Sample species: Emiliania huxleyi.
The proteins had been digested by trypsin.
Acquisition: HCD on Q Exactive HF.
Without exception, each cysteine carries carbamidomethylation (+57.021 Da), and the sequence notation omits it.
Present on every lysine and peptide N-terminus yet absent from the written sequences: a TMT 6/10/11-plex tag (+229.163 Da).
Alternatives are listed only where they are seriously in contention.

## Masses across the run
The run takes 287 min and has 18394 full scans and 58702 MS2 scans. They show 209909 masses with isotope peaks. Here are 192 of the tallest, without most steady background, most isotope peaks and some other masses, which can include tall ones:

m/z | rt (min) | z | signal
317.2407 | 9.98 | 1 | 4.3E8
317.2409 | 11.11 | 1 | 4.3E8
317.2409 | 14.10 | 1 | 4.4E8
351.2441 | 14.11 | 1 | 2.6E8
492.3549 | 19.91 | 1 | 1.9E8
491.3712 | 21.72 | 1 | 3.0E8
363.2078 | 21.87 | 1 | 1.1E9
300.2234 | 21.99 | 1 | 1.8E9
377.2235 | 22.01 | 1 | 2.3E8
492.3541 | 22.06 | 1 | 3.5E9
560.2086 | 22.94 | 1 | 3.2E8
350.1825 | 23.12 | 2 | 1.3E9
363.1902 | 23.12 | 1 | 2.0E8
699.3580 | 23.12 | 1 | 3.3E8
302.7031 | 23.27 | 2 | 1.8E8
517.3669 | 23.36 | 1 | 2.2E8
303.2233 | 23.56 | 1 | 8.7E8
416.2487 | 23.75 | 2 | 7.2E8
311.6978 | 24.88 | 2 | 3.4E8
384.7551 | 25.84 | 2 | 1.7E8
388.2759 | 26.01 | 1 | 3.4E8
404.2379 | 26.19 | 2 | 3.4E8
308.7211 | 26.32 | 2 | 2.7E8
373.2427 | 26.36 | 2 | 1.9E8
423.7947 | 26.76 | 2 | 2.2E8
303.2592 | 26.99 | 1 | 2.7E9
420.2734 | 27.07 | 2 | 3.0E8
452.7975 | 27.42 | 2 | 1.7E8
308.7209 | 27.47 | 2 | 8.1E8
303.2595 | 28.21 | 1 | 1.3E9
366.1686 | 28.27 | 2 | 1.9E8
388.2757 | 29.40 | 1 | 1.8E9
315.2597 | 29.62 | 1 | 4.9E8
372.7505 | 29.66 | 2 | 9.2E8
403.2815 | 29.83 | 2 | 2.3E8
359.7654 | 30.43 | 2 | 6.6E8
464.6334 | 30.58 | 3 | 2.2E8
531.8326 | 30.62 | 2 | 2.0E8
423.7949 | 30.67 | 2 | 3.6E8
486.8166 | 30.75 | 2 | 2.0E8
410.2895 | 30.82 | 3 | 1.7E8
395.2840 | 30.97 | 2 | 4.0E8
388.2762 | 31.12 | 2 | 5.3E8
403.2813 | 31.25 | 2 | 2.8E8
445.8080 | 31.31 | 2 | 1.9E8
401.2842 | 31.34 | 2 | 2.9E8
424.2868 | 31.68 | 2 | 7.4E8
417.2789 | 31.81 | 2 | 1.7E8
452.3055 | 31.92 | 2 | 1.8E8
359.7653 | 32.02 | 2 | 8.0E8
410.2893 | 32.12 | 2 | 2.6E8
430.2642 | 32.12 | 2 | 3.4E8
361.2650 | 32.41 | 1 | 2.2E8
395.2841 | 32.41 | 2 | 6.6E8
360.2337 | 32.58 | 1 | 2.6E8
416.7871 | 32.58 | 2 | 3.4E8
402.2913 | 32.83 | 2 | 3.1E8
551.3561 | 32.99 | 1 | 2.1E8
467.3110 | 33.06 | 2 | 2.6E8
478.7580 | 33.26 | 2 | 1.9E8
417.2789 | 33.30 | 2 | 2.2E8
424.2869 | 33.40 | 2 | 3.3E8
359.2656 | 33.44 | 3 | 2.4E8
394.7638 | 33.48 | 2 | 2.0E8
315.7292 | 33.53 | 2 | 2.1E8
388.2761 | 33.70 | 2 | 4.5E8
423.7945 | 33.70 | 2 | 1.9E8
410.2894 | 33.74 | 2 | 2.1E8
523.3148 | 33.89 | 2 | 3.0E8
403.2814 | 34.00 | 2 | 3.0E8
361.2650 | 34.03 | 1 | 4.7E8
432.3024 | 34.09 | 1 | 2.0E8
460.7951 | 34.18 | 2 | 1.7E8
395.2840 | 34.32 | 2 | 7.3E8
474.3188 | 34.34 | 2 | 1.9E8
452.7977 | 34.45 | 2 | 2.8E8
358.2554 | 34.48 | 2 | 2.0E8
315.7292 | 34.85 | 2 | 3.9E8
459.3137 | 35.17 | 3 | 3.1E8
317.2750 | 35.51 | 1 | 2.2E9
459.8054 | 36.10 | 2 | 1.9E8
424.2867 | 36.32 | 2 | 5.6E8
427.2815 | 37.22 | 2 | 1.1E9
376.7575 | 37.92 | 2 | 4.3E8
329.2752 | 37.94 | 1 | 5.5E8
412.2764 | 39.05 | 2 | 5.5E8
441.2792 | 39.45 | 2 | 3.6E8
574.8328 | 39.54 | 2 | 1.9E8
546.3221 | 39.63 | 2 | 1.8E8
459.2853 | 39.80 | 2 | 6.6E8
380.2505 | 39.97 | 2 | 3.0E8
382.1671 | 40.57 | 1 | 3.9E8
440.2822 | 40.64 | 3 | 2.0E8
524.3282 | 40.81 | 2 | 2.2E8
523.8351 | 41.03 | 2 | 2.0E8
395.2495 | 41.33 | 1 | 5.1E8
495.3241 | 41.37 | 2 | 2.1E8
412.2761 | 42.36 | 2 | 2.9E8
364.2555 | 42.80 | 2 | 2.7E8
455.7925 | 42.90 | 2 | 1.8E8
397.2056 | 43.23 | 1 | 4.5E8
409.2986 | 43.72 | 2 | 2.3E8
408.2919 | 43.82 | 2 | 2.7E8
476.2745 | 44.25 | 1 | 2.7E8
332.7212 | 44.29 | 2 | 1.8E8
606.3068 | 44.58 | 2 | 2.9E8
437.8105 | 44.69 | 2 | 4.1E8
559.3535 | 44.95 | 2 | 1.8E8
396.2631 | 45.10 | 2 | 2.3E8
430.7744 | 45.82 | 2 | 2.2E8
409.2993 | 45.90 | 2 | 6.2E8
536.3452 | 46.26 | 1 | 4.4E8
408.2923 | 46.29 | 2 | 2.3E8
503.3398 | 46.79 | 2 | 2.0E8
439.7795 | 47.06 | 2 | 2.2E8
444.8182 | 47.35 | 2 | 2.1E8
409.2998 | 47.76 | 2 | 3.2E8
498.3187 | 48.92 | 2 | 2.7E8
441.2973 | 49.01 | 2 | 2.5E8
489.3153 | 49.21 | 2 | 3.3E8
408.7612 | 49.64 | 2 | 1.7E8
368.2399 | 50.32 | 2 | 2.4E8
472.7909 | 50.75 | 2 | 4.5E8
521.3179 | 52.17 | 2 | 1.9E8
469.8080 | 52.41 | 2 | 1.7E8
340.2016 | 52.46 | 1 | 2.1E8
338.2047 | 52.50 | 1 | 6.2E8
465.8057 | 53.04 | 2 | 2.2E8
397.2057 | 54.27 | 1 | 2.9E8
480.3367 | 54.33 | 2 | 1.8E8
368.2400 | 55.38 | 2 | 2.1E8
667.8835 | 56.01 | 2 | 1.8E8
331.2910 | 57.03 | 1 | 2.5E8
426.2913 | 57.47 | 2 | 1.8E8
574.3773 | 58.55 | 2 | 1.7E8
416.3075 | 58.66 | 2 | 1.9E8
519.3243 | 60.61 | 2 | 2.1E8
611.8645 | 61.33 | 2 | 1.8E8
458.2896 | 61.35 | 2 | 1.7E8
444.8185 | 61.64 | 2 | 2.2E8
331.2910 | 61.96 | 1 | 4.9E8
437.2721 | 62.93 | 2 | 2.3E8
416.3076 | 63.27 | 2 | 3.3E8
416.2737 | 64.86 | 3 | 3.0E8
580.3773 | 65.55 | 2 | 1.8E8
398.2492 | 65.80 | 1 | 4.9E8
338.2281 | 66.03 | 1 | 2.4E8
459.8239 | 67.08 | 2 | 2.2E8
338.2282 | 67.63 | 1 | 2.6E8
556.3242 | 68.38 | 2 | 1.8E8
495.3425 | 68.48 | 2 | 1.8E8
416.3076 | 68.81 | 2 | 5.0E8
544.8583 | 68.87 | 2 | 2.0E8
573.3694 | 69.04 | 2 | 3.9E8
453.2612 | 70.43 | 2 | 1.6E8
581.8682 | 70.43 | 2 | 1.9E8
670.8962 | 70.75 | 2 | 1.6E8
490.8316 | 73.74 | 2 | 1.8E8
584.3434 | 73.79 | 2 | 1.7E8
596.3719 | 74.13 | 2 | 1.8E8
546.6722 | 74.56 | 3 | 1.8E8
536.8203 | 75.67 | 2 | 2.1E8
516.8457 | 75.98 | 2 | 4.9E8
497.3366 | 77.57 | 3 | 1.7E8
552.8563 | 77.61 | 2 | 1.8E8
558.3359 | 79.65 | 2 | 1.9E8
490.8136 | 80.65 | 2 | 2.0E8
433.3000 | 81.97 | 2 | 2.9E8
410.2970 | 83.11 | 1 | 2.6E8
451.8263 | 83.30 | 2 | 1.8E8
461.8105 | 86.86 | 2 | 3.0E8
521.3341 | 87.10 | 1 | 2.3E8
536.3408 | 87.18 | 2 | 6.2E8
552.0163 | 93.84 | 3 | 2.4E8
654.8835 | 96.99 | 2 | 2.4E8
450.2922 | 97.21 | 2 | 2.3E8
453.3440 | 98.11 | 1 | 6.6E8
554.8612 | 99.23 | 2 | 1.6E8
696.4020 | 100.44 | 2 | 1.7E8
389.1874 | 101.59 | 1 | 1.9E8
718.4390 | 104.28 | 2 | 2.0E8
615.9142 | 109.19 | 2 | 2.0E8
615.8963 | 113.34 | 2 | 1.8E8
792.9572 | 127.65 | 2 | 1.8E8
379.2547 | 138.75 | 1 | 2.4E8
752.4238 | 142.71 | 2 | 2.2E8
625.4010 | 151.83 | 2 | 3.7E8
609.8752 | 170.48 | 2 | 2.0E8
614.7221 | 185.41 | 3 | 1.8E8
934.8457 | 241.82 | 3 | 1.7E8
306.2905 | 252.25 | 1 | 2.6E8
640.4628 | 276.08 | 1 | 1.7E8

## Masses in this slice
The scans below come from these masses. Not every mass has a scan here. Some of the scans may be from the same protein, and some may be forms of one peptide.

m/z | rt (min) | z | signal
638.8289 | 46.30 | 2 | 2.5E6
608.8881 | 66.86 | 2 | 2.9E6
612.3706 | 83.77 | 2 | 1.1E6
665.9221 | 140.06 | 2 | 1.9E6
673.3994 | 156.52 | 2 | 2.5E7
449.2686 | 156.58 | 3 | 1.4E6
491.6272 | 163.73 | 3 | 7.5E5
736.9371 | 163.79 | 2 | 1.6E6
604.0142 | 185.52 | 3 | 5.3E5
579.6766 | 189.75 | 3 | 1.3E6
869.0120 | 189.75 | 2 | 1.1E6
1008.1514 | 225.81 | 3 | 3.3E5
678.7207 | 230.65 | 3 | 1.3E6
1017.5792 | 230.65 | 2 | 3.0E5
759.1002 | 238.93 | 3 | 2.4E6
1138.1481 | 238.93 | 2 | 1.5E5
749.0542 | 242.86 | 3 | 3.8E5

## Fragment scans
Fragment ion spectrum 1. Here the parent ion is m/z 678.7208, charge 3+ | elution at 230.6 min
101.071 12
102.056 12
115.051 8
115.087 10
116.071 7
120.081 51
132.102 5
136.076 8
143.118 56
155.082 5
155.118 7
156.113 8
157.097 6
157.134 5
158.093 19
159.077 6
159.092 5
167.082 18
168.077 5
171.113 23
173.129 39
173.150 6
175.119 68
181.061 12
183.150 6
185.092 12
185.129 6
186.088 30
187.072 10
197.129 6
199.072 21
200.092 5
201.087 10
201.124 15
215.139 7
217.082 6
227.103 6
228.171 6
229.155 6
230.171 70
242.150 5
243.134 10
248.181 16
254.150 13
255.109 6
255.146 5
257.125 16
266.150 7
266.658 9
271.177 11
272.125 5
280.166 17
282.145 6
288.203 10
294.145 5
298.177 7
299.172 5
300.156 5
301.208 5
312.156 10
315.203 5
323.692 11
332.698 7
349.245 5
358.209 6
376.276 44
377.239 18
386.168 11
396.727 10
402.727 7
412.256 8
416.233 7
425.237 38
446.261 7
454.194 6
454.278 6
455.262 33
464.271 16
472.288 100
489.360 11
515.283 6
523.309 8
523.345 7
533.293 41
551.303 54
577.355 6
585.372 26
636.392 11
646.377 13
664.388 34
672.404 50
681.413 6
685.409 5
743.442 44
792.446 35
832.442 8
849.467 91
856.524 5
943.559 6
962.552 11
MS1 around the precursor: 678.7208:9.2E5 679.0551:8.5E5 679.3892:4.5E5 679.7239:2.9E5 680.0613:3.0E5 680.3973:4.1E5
Sequence: FSSLQGLESLASLPSLR, 99%
Protein: U2A'/phosphoprotein 32 family A C-terminal domain-containing protein (EMIHUDRAFT_466778, R1DTK2)
What each peak is:
101.07,Imm-Q
102.06,Imm-E
120.08,Imm-F
143.12,internal-GL-CO
157.10,internal-PS-CO
157.13,internal-LA-CO
158.09,y_1-NH3
159.08,internal-AS
167.08,internal-PS-H2O
171.11,internal-GL
173.13,internal-SL-CO
175.12,y_1
185.09,internal-PS
185.13,internal-LA
186.09,internal-QG
199.07,internal-ES-H2O
201.12,internal-SL
215.14,internal-LE-CO
217.08,internal-ES
230.17,cleaved tag
242.15,internal-LQ
243.13,internal-LE
271.18,y_2-NH3
280.17,internal-SLP-H2O
282.15,internal-GLE-H2O
288.20,y_2
298.18,internal-SLP
299.17,internal-LQG
300.16,internal-GLE
349.25,a_1
358.21,y_3-NH3
377.24,b_1
412.26,internal-LQGL
446.26,b_2-H2O
454.28,y_4-H2O
455.26,y_4-NH3
464.27,b_2
472.29,y_4
523.31,a_3
533.29,b_3-H2O
551.30,b_3
585.37,y_5
636.39,a_4
646.38,b_4-H2O
664.39,b_4
672.40,y_6
743.44,y_7
792.45,b_5
832.44,b_6-NH3
849.47,b_6
856.52,y_8
943.56,y_9
962.55,b_7

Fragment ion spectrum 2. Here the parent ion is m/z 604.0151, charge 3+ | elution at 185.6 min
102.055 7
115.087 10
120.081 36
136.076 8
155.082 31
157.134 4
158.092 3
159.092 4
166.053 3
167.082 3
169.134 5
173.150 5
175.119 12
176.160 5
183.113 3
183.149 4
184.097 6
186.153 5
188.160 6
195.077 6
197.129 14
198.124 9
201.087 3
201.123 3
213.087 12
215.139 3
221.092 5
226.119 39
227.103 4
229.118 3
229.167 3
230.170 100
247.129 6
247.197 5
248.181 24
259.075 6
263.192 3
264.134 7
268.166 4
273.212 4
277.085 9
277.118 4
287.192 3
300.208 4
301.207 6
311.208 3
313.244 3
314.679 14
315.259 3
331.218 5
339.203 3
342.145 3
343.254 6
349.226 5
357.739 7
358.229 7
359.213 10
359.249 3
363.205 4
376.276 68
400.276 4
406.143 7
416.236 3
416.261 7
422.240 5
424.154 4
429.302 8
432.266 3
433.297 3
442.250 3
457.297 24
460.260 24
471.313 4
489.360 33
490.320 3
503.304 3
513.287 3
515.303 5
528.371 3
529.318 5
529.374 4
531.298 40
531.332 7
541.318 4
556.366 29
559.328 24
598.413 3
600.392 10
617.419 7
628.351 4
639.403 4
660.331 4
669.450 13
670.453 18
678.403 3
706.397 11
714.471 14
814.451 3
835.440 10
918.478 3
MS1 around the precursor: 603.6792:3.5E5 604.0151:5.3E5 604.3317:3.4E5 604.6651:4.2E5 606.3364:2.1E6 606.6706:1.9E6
Sequence: ETVFEM[Oxidation]LPQIK with an M+1 precursor, 99%
Protein: U2A'/phosphoprotein 32 family A C-terminal domain-containing protein (EMIHUDRAFT_466778, R1DTK2)
What each peak is:
102.06,Imm-E
120.08,Imm-F
230.17,cleaved tag
331.22,a_1
339.20,internal-LPQ
349.23,y_4-NH3^2+
357.74,y_4^2+
359.21,b_1
359.25,y_1-NH3
376.28,y_1
406.14,internal-FEM[Oxidation]-H2O
424.15,internal-FEM[Oxidation]
432.27,a_2
442.25,b_2-H2O
460.26,b_2
489.36,y_2
531.33,a_3
541.32,b_3-H2O
559.33,b_3
600.39,y_3-NH3
617.42,y_3
678.40,a_4
706.40,b_4
714.47,y_4
835.44,b_5
918.48,b_6-CH4SO

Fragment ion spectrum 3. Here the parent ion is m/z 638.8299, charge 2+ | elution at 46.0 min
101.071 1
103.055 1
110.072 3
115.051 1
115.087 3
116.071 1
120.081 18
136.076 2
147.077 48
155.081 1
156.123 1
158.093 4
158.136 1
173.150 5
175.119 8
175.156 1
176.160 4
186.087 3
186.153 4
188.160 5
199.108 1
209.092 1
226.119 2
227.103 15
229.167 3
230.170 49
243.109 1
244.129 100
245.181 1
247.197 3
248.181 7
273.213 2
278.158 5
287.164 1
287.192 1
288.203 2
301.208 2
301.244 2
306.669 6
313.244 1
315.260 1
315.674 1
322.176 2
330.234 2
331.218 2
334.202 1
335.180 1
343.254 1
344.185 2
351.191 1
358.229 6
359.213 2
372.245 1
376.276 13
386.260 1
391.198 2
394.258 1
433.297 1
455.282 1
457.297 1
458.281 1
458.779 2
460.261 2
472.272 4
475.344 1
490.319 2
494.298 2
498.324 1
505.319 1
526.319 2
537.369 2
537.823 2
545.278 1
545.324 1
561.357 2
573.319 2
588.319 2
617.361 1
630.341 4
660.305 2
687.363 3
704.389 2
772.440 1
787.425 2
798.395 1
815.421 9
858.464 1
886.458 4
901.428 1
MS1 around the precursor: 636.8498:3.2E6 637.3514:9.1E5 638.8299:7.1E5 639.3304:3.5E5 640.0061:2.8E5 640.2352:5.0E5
Sequence: QNTGGQAFPQ, 99%
Protein: Tr-type G domain-containing protein (EHUX00137_LOCUS26788, A0A6U8P4X7)
What each peak is:
101.07,Imm-Q
115.05,internal-GG
120.08,Imm-F
147.08,y_1
158.09,internal-GQ-CO
186.09,internal-GQ
226.12,y_2-H2O
227.10,y_2-NH3
230.17,cleaved tag
243.11,internal-GGQ
244.13,y_2
330.23,a_1
358.23,b_1
391.20,y_3
472.27,b_2
545.32,a_3
573.32,b_3
630.34,b_4
687.36,b_5
787.43,a_6
798.40,b_6-NH3
815.42,b_6
858.46,a_7
886.46,b_7

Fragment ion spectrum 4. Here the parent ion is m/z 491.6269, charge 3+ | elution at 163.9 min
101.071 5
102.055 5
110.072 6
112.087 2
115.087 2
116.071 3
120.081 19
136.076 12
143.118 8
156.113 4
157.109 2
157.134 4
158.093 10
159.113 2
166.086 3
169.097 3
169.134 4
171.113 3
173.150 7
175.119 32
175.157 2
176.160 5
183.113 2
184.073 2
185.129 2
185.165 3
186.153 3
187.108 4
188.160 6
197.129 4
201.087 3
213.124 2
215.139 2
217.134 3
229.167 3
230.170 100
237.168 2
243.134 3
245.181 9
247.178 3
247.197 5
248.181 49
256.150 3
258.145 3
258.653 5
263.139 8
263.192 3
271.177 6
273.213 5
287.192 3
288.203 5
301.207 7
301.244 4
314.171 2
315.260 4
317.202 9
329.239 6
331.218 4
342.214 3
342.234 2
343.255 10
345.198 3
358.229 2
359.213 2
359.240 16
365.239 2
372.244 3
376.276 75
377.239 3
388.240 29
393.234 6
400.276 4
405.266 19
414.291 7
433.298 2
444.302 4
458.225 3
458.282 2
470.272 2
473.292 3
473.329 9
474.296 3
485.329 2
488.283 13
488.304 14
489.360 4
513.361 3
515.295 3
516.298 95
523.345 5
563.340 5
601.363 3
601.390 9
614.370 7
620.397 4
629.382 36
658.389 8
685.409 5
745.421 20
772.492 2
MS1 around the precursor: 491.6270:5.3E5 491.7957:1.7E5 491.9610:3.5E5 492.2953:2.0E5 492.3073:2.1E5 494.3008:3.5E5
Sequence: SAQLVSGLEALR, 99%
Protein: Acetylornithine aminotransferase (EMIHUDRAFT_198604, R1DEN0)
What each peak is:
101.07,Imm-Q
102.06,Imm-E
112.09,Imm-R-NH3
157.11,y_1-H2O
158.09,y_1-NH3
175.12,y_1
230.17,cleaved tag
258.15,internal-SGL
271.18,y_2-NH3
288.20,y_2
314.17,internal-LEA
317.20,b_1
342.21,y_3-NH3
359.24,y_3
388.24,b_2
470.27,y_4-H2O
488.28,y_4
488.30,a_3
516.30,b_3
601.36,y_5
601.39,a_4
629.38,b_4
658.39,y_6
745.42,y_7

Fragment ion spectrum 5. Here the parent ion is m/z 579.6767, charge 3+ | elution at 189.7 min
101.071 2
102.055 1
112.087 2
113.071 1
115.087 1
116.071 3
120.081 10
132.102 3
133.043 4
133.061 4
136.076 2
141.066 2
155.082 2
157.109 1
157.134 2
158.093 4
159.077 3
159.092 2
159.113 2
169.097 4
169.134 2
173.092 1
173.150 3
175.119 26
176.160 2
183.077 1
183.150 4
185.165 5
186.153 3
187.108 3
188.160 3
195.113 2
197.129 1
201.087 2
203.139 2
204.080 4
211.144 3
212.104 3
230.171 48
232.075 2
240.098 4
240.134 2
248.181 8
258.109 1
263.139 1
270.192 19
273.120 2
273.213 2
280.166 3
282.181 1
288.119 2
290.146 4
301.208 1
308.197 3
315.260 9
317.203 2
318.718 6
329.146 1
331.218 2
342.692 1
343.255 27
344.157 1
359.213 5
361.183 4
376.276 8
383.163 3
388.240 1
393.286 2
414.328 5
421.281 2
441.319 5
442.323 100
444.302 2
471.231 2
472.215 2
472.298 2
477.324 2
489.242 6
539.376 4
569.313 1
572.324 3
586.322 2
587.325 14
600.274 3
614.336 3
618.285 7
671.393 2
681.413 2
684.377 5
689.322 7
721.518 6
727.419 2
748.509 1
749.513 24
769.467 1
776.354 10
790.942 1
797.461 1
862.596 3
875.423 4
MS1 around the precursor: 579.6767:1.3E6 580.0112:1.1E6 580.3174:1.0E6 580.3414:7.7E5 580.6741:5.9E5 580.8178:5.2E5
Sequence: LVPPLIVSAEQADR, 99%
Protein: Acetylornithine aminotransferase (EMIHUDRAFT_198604, R1DEN0)
What each peak is:
101.07,Imm-Q
102.06,Imm-E
112.09,Imm-R-NH3
141.07,internal-SA-H2O
157.11,y_1-H2O
158.09,y_1-NH3
159.08,internal-SA
159.11,internal-VS-CO
169.10,internal-VS-H2O
169.13,internal-VP-CO
173.09,internal-AE-CO
175.12,y_1
183.08,internal-AE-H2O
183.15,internal-PL-CO
187.11,internal-VS
195.11,internal-PP
197.13,internal-VP
201.09,internal-AE
211.14,internal-PL
230.17,cleaved tag
240.10,internal-EQ-H2O
258.11,internal-EQ
273.12,y_2-NH3
288.12,internal-SAE
290.15,y_2
308.20,internal-PPL
315.26,a_1
329.15,internal-AEQ
343.26,b_1
344.16,y_3-NH3
361.18,y_3
414.33,a_2
421.28,internal-PPLI
442.32,b_2
471.23,y_4-H2O
472.22,y_4-NH3
489.24,y_4
539.38,b_3
600.27,y_5-H2O
618.29,y_5
689.32,y_6
721.52,a_5
749.51,b_5
776.35,y_7
862.60,b_6
875.42,y_8

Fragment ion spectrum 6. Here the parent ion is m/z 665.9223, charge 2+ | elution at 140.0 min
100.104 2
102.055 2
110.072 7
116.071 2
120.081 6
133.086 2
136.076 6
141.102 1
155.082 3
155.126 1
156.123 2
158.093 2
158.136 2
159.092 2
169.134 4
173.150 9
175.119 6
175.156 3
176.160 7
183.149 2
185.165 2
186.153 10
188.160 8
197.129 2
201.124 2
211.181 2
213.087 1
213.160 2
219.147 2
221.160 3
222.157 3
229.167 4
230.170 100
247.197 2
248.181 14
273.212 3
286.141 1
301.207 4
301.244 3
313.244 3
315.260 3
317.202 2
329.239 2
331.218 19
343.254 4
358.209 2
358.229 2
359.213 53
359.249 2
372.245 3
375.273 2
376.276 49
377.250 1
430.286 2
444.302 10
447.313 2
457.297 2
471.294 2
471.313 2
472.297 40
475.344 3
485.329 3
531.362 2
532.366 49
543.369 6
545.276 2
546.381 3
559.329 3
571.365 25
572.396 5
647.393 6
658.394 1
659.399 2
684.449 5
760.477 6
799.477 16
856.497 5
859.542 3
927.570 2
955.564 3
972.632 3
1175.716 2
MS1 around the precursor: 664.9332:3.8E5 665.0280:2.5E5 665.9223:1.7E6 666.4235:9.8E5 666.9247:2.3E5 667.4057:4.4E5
Sequence: ELVLDGVK, 99%
Protein: U2A'/phosphoprotein 32 family A C-terminal domain-containing protein (EMIHUDRAFT_466778, R1DTK2)
What each peak is:
102.06,Imm-E
185.17,internal-LV-CO
213.16,internal-LV
230.17,cleaved tag
286.14,internal-LDG
331.22,a_1
359.21,b_1
359.25,y_1-NH3
376.28,y_1
444.30,a_2
472.30,b_2
475.34,y_2
532.37,y_3
543.37,a_3
571.37,b_3
647.39,y_4
684.45,b_4
760.48,y_5
799.48,b_5
856.50,b_6
859.54,y_6
927.57,a_7
955.56,b_7
972.63,y_7

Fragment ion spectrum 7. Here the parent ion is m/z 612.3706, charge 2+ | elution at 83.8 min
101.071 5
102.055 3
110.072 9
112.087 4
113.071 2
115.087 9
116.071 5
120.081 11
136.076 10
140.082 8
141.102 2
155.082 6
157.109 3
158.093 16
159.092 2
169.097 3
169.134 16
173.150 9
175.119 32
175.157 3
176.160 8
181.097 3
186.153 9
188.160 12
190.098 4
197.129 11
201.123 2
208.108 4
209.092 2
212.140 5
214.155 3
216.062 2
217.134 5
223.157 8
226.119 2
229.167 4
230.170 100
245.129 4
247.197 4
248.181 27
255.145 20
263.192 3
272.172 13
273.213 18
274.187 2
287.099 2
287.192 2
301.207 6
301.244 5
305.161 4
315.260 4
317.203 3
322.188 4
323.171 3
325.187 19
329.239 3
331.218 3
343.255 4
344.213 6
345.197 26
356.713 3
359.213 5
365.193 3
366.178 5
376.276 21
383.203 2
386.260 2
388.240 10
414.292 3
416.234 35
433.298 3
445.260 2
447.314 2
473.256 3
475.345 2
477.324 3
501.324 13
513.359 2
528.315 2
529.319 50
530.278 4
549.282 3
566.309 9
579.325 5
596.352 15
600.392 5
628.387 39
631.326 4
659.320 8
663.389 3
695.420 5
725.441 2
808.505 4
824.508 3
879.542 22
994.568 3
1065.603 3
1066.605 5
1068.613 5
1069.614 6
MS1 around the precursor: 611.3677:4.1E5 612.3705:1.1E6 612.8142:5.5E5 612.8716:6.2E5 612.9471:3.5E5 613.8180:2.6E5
Sequence: DALVPVQPR, 99%
Protein: RanBP2-type domain-containing protein (EMIHUDRAFT_231714, R1F857)
What each peak is:
101.07,Imm-Q
112.09,Imm-R-NH3
157.11,y_1-H2O
158.09,y_1-NH3
175.12,y_1
230.17,cleaved tag
255.15,y_2-NH3
272.17,y_2
317.20,a_1
325.19,internal-PVQ
345.20,b_1
383.20,y_3-NH3
388.24,a_2
416.23,b_2
501.32,a_3
529.32,b_3
579.33,y_5-NH3
596.35,y_5
600.39,a_4
628.39,b_4
695.42,y_6
725.44,b_5
808.51,y_7
824.51,b_6
879.54,y_8

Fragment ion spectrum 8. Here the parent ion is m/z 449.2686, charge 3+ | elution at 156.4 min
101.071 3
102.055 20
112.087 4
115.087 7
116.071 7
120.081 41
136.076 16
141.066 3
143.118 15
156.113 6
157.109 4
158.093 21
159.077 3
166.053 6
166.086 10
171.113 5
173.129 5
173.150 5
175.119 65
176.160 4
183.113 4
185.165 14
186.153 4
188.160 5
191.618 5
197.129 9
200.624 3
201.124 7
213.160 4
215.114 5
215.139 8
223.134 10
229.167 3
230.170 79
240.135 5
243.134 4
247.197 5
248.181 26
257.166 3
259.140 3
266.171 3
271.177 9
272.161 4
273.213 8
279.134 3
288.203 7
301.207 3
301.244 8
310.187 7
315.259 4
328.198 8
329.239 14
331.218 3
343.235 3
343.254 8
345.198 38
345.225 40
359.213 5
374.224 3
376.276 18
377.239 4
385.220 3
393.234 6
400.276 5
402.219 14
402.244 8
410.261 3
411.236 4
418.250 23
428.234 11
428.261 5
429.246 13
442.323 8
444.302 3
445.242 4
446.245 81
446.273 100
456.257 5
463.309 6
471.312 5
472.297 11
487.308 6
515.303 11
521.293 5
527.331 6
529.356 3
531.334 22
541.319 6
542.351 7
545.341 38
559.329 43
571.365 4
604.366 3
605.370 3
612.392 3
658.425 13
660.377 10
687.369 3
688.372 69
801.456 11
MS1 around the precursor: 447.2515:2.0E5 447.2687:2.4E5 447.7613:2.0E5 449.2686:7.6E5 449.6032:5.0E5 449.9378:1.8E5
Sequence: DTIELVTGIR, 99%
Protein: Tr-type G domain-containing protein (EHUX00137_LOCUS26788, A0A6U8P4X7)
What each peak is:
102.06,Imm-E
112.09,Imm-R-NH3
141.07,internal-TG-H2O
143.12,internal-GI-CO
157.11,y_1-H2O
158.09,y_1-NH3
159.08,internal-TG
171.11,internal-GI
173.13,internal-VT-CO
175.12,y_1
183.11,internal-VT-H2O
185.17,internal-LV-CO
197.13,internal-TI-H2O
201.12,internal-VT
213.16,internal-LV
215.14,internal-TI
230.17,cleaved tag
243.13,internal-IE
271.18,y_2-NH3
272.16,internal-TGI
288.20,y_2
328.20,y_3-NH3
345.20,b_1
345.23,y_3
418.25,a_2
428.23,b_2-H2O
428.26,y_4-H2O
429.25,y_4-NH3
446.25,b_2
446.27,y_4
527.33,y_5-H2O
531.33,a_3
541.32,b_3-H2O
545.34,y_5
559.33,b_3
658.43,y_6
660.38,a_4
688.37,b_4
801.46,b_5

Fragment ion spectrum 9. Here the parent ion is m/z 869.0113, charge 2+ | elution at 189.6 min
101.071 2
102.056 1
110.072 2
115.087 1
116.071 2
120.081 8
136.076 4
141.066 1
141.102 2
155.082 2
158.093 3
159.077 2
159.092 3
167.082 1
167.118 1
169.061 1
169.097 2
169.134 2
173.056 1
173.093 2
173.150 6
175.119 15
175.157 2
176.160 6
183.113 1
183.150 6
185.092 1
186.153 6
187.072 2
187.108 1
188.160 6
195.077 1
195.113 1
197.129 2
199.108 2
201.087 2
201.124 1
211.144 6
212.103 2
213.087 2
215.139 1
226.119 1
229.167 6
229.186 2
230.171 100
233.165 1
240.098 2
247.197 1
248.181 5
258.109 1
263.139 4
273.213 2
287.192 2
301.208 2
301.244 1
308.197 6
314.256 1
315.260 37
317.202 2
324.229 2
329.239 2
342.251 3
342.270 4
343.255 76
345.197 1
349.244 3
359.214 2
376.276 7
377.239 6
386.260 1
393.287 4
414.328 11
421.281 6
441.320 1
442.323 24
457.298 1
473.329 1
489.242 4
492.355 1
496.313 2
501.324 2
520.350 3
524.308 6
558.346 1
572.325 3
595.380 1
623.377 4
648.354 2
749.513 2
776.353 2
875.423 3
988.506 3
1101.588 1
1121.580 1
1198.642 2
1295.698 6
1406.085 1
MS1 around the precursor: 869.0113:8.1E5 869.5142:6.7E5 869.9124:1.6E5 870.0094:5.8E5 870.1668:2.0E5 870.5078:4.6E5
The same neutral mass as scan 5, in a different charge state and at about the same time. Shared peaks include that scan's b_1, b_2, b_5, y_1, y_4, y_7 and y_8.
Sequence: LVPPLIVSAEQADR, 99%
Protein: Acetylornithine aminotransferase (EMIHUDRAFT_198604, R1DEN0)
What each peak is:
101.07,Imm-Q
102.06,Imm-E
158.09,y_1-NH3
175.12,y_1
230.17,cleaved tag
308.20,internal-PPL
315.26,a_1
324.23,internal-PLI
343.26,b_1
414.33,a_2
421.28,internal-PPLI
442.32,b_2
489.24,y_4
520.35,internal-PPLIV
648.35,y_12^2+
749.51,b_5
776.35,y_7
875.42,y_8
988.51,y_9
1101.59,y_10
1198.64,y_11
1295.70,y_12

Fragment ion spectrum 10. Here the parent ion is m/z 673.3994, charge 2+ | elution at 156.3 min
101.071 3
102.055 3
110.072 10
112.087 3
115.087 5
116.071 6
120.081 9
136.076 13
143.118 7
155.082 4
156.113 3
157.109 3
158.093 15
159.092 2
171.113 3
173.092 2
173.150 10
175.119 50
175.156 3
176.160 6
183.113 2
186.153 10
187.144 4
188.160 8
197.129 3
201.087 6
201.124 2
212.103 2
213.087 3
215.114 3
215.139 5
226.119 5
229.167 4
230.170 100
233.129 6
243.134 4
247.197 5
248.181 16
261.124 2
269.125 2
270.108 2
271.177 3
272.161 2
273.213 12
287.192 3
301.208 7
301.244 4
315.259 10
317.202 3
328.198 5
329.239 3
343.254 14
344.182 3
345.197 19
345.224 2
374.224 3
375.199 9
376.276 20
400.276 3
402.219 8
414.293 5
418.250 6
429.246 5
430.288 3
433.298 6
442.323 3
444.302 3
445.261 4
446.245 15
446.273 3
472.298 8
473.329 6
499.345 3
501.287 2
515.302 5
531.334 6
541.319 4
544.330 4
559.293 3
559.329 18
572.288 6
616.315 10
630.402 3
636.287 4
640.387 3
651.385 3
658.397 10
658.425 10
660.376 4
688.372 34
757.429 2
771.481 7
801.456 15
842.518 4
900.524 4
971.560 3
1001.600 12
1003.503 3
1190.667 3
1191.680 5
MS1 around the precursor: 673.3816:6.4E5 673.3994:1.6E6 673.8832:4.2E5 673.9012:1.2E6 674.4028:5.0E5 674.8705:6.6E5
The same neutral mass as scan 8, in a different charge state and at about the same time. Recurring here: that scan's b_2, b_3, b_4, b_5, y_1, y_3, y_4 and y_6.
Sequence: DTIELVTGIR, 99%
Protein: Tr-type G domain-containing protein (EHUX00137_LOCUS26788, A0A6U8P4X7)
What each peak is:
102.06,Imm-E
112.09,Imm-R-NH3
157.11,y_1-H2O
158.09,y_1-NH3
175.12,y_1
230.17,cleaved tag
271.18,y_2-NH3
272.16,internal-TGI
317.20,a_1
328.20,y_3-NH3
344.18,internal-TIE
345.20,b_1
345.22,y_3
418.25,a_2
429.25,y_4-NH3
446.25,b_2
446.27,y_4
531.33,a_3
541.32,b_3-H2O
559.33,b_3
658.43,y_6
660.38,a_4
688.37,b_4
801.46,b_5
900.52,b_6
1001.60,y_9

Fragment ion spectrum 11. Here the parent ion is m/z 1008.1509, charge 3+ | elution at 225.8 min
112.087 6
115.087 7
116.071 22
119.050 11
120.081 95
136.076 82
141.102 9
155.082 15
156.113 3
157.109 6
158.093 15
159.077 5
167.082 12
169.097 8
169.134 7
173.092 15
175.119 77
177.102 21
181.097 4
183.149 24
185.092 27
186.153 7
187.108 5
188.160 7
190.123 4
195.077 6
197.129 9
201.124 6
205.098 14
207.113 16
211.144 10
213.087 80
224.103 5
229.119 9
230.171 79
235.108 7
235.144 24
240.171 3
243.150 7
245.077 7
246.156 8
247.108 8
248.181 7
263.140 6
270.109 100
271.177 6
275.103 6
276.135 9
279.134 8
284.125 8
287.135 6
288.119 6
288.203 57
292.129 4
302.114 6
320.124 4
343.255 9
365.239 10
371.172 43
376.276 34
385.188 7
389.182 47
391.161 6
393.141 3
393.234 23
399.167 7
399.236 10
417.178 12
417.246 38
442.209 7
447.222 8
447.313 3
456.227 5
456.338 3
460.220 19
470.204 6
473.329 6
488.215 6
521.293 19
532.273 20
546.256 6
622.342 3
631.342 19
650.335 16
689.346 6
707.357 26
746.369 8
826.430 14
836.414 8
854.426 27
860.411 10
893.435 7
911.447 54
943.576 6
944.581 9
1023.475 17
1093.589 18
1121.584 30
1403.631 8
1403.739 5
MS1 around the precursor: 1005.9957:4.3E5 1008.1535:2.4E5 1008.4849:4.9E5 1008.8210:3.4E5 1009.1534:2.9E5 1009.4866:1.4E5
Sequence: YQEGFGPLPDGFAYVEYNDVDELR, 99%
Protein: Acetylornithine aminotransferase (EMIHUDRAFT_198604, R1DEN0)
What each peak is:
112.09,Imm-R-NH3
120.08,Imm-F
136.08,Imm-Y
155.08,internal-GP
157.11,y_1-H2O
158.09,y_1-NH3
175.12,y_1
177.10,internal-GF-CO
183.15,internal-PL-CO
185.09,internal-PD-CO
201.12,internal-VE-CO
205.10,internal-GF
207.11,internal-AY-CO
211.14,internal-PL
213.09,internal-PD
229.12,internal-VE
230.17,cleaved tag
235.11,internal-AY
235.14,internal-YV-CO
245.08,internal-DE
263.14,internal-YV
270.11,internal-PDG
271.18,y_2-NH3
276.14,internal-GFA
288.20,y_2
320.12,internal-DGF
365.24,a_1
391.16,internal-EGFG
393.14,internal-YND
393.23,b_1
399.24,y_3-H2O
417.18,internal-PDGF
417.25,y_3
488.22,internal-PDGFA
521.29,b_2
532.27,y_4
622.34,a_3
631.34,y_5
650.34,b_3
689.35,b_4-H2O
707.36,b_4
746.37,y_6
826.43,a_5
836.41,b_5-H2O
854.43,b_5
860.41,y_7
893.44,b_6-H2O
911.45,b_6
1023.48,y_8
1093.59,a_8
1121.58,b_8

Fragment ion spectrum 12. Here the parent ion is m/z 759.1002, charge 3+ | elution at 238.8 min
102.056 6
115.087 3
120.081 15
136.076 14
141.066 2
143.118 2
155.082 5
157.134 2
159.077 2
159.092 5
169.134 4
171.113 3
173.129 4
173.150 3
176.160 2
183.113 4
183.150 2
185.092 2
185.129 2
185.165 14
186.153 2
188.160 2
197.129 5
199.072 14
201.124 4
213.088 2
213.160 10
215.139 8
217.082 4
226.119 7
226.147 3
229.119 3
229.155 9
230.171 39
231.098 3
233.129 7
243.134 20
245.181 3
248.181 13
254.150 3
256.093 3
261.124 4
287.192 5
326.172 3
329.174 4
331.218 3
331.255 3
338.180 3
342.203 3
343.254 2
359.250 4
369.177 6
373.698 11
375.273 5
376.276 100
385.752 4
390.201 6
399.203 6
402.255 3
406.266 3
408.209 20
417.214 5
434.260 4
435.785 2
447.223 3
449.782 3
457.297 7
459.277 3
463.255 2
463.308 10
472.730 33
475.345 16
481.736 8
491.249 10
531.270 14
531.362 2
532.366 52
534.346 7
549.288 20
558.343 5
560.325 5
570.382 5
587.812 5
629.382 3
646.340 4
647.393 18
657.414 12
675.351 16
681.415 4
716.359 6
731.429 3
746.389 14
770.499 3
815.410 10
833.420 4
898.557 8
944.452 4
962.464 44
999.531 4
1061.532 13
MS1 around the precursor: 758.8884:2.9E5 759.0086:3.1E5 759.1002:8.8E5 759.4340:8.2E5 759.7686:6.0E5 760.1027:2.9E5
Against scan 6, this peptide measures about 944.45 Da heavier. The peaks in common include scan 6's y_1, y_2, y_3 and y_4.
Sequence: TAGTDASEVLELVLDGVK, 99%
Protein: U2A'/phosphoprotein 32 family A C-terminal domain-containing protein (EMIHUDRAFT_466778, R1DTK2)
What each peak is:
102.06,Imm-E
230.17,cleaved tag
331.22,b_1
342.20,internal-EVL
359.25,y_1-NH3
376.28,y_1
402.26,b_2
459.28,b_3
475.35,y_2
532.37,y_3
560.33,b_4
629.38,y_4-H2O
647.39,y_4
657.41,y_10^2+
675.35,b_5
746.39,b_6
815.41,b_7-H2O
833.42,b_7
944.45,b_8-H2O
962.46,b_8
1061.53,b_9

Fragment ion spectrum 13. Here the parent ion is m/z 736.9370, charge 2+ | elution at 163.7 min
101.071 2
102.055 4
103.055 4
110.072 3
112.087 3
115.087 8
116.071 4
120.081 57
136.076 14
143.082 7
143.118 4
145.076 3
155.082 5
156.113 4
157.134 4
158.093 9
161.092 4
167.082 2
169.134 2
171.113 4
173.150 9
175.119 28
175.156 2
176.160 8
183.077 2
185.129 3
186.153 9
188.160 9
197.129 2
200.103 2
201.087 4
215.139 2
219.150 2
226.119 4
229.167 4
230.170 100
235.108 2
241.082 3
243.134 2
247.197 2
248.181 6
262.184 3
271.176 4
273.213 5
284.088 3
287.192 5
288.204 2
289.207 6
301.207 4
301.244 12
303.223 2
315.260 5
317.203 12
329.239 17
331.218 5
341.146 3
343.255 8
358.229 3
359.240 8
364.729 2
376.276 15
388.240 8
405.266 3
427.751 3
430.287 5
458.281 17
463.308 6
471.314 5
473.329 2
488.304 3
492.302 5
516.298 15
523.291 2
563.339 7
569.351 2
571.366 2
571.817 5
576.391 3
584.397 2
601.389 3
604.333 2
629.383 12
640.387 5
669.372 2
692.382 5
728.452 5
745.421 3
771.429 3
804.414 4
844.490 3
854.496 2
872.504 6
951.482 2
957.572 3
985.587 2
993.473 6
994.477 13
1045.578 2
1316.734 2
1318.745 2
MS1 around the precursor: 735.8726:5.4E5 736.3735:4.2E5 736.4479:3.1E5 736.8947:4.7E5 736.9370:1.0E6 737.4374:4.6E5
Same neutral mass as scan 4, in a different charge state and at about the same time. The peaks in common include scan 4's b_1, b_2, b_3, b_4, y_1, y_2, y_3 and y_7.
Sequence: SAQLVSGLEALR, 99%
Protein: Acetylornithine aminotransferase (EMIHUDRAFT_198604, R1DEN0)
What each peak is:
101.07,Imm-Q
102.06,Imm-E
112.09,Imm-R-NH3
158.09,y_1-NH3
175.12,y_1
230.17,cleaved tag
271.18,y_2-NH3
288.20,y_2
289.21,a_1
317.20,b_1
359.24,y_3
388.24,b_2
488.30,a_3
516.30,b_3
601.39,a_4
629.38,b_4
728.45,b_5
745.42,y_7
844.49,y_8
854.50,b_7-H2O
872.50,b_7
957.57,y_9
985.59,b_8
Likely also present: IPEAMAQPPPGADELSK (3+, m/z 737.07): y_1 376.28, y_2 463.31, b_3 569.35, y_3 576.39, b_4 640.39, b_5 771.43, y_8 1045.58

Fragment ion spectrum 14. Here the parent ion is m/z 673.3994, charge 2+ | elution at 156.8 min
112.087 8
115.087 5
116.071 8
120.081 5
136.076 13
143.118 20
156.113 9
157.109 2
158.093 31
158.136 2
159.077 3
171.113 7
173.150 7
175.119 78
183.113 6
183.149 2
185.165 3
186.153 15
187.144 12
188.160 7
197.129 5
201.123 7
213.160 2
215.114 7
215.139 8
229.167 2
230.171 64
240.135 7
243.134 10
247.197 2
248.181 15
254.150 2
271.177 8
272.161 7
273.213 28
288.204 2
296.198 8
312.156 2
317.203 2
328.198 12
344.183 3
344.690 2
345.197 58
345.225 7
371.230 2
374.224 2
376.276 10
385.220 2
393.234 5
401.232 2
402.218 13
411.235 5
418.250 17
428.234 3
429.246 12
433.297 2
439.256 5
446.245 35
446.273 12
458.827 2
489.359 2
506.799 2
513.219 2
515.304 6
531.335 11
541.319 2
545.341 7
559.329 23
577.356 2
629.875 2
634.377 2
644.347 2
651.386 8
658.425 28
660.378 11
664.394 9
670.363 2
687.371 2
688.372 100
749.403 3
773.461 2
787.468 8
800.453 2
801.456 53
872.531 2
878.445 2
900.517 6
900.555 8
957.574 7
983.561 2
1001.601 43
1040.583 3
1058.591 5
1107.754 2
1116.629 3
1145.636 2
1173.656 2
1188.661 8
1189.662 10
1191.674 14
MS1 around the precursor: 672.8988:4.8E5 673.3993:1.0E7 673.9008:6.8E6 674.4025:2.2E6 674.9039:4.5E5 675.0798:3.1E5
The same precursor as scan 10. The peaks in common include that scan's b_4, b_5, b_6, y_1, y_3, y_4, y_6 and y_9.
Sequence: DTIELVTGIR, 99%
Protein: Tr-type G domain-containing protein (EHUX00137_LOCUS26788, A0A6U8P4X7)
What each peak is:
112.09,Imm-R-NH3
143.12,internal-GI-CO
157.11,y_1-H2O
158.09,y_1-NH3
159.08,internal-TG
171.11,internal-GI
175.12,y_1
183.11,internal-VT-H2O
185.17,internal-LV-CO
187.14,internal-TI-CO
197.13,internal-TI-H2O
201.12,internal-VT
213.16,internal-LV
215.14,internal-TI
230.17,cleaved tag
243.13,internal-IE
254.15,internal-TGI-H2O
271.18,y_2-NH3
272.16,internal-TGI
288.20,y_2
317.20,a_1
328.20,y_3-NH3
344.18,internal-TIE
345.20,b_1
345.23,y_3
371.23,internal-LVTG
418.25,a_2
428.23,b_2-H2O
429.25,y_4-NH3
446.25,b_2
446.27,y_4
531.34,a_3
541.32,b_3-H2O
545.34,y_5
559.33,b_3
658.43,y_6
660.38,a_4
664.39,prec-H2O^2+
670.36,b_4-H2O
688.37,b_4
773.46,a_5
787.47,y_7
801.46,b_5
872.53,a_6
900.52,b_6
900.56,y_8
983.56,b_7-H2O
1001.60,y_9
1040.58,b_8-H2O
1058.59,b_8

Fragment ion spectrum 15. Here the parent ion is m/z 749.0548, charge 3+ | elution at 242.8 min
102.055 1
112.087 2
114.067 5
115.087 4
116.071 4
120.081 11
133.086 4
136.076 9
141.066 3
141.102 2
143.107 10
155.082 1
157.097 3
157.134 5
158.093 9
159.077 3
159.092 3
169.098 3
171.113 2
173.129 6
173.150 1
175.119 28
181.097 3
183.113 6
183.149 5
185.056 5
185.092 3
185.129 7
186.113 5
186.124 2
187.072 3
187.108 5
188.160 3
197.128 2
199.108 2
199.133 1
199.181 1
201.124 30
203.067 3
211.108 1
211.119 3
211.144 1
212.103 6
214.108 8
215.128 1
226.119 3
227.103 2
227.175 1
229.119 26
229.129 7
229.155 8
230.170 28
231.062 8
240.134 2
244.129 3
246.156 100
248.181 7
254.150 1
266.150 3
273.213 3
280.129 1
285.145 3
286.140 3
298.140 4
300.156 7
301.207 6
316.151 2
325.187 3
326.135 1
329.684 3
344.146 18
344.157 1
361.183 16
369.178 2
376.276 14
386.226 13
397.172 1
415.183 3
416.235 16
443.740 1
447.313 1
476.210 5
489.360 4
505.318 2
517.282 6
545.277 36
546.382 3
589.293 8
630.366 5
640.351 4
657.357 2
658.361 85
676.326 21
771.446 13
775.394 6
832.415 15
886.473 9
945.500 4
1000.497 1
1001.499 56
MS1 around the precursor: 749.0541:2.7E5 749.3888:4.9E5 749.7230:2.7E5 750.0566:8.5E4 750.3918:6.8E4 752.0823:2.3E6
Sequence: ADELLDDLADLGVSLDDAR, 99%
Protein: UVR domain-containing protein (EHUX00137_LOCUS1879, A0A7S3RHE3)
What each peak is:
102.06,Imm-E
112.09,Imm-R-NH3
157.10,internal-GV
157.13,internal-LA-CO
158.09,y_1-NH3
159.08,internal-AD-CO
169.10,internal-VS-H2O
171.11,internal-LG
173.13,internal-SL-CO
175.12,y_1
181.10,y_3^2+
183.11,internal-SL-H2O
185.13,internal-LA
187.07,internal-AD
187.11,internal-VS
199.18,internal-LL-CO
201.12,internal-SL
203.07,internal-DD-CO
226.12,internal-GVS-H2O
227.18,internal-LL
229.12,internal-LD
229.13,y_2-NH3
230.17,cleaved tag
231.06,internal-DD
244.13,internal-GVS
246.16,y_2
273.21,a_1
286.14,internal-DLG
298.14,internal-SLD-H2O
300.16,internal-DLA
301.21,b_1
316.15,internal-SLD
344.15,internal-LDD
344.16,y_3-NH3
361.18,y_3
415.18,internal-DDLA
416.24,b_2
476.21,y_4
517.28,a_3
545.28,b_3
589.29,y_5
630.37,a_4
640.35,b_4-H2O
658.36,b_4
676.33,y_6
771.45,b_5
775.39,y_7
832.42,y_8
886.47,b_6
945.50,y_9
1001.50,b_7

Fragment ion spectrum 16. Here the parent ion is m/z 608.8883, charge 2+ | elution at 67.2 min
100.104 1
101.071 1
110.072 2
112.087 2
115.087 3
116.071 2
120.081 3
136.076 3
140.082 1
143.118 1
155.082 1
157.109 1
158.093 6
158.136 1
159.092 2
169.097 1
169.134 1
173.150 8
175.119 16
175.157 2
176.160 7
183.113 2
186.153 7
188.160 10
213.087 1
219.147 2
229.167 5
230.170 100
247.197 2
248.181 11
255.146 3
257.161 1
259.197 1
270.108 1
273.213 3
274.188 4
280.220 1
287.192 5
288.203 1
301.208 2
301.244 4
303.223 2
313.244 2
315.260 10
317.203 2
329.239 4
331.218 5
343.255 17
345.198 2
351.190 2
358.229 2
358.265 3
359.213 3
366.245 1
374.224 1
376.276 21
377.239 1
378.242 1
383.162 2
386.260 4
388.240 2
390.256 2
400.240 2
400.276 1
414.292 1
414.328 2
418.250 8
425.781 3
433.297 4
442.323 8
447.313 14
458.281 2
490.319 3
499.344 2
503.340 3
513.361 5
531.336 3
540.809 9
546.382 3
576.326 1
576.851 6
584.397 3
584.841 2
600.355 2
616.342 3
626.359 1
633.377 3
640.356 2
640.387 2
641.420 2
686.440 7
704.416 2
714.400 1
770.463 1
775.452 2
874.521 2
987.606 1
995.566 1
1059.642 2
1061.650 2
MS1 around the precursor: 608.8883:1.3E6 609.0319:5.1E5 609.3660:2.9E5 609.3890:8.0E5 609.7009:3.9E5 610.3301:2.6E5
Sequence: LVAAGEAK, 99%
Protein: LNR domain-containing protein (EMIHUDRAFT_115902, R1CND4)
What each peak is:
230.17,cleaved tag
315.26,a_1
343.26,b_1
358.27,y_1-H2O
376.28,y_1
414.33,a_2
442.32,b_2
447.31,y_2
513.36,b_3
584.40,b_4
633.38,y_4
641.42,b_5
704.42,y_5
770.46,b_6
775.45,y_6
874.52,y_7

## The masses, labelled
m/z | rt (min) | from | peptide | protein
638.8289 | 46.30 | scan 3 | QNTGGQAFPQ | Tr-type G domain-containing protein (A0A6U8P4X7)
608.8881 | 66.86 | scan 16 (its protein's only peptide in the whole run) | LVAAGEAK | LNR domain-containing protein (R1CND4) (rests on one peptide)
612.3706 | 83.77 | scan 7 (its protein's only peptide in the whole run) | DALVPVQPR | RanBP2-type domain-containing protein (R1F857) (rests on one peptide)
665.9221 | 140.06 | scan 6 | ELVLDGVK | U2A'/phosphoprotein 32 family A C-terminal domain-containing protein (R1DTK2)
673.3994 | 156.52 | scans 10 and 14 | DTIELVTGIR | Tr-type G domain-containing protein (A0A6U8P4X7)
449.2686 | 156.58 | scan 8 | DTIELVTGIR | Tr-type G domain-containing protein (A0A6U8P4X7)
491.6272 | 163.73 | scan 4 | SAQLVSGLEALR | Acetylornithine aminotransferase (R1DEN0)
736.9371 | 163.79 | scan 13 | SAQLVSGLEALR | Acetylornithine aminotransferase (R1DEN0)
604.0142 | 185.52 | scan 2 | ETVFEM[Oxidation]LPQIK with an M+1 precursor | U2A'/phosphoprotein 32 family A C-terminal domain-containing protein (R1DTK2)
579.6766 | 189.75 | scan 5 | LVPPLIVSAEQADR | Acetylornithine aminotransferase (R1DEN0)
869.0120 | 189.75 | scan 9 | LVPPLIVSAEQADR | Acetylornithine aminotransferase (R1DEN0)
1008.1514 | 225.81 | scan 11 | YQEGFGPLPDGFAYVEYNDVDELR | Acetylornithine aminotransferase (R1DEN0)
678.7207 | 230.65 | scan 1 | FSSLQGLESLASLPSLR | U2A'/phosphoprotein 32 family A C-terminal domain-containing protein (R1DTK2)
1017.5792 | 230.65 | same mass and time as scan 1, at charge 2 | FSSLQGLESLASLPSLR | U2A'/phosphoprotein 32 family A C-terminal domain-containing protein (R1DTK2)
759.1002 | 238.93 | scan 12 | TAGTDASEVLELVLDGVK | U2A'/phosphoprotein 32 family A C-terminal domain-containing protein (R1DTK2)
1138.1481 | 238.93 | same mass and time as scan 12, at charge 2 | TAGTDASEVLELVLDGVK | U2A'/phosphoprotein 32 family A C-terminal domain-containing protein (R1DTK2)
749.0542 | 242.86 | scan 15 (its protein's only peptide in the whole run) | ADELLDDLADLGVSLDDAR | UVR domain-containing protein (A0A7S3RHE3) (rests on one peptide)

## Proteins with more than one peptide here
- Scans 1, 2, 6 and 12: 4 peptides of U2A'/phosphoprotein 32 family A C-terminal domain-containing protein (EMIHUDRAFT_466778, R1DTK2). These scans cover residues 112-129, 199-215 and 232-242 of its 354 residues.
- Scans 3, 8, 10 and 14: 2 peptides of Tr-type G domain-containing protein (EHUX00137_LOCUS26788, A0A6U8P4X7). These scans cover residues 794-803 and 821-830 of its 849 residues.
- Scans 4, 5, 9, 11 and 13: 3 peptides of Acetylornithine aminotransferase (EMIHUDRAFT_198604, R1DEN0). These scans cover residues 23-46, 128-139 and 192-205 of its 223 residues.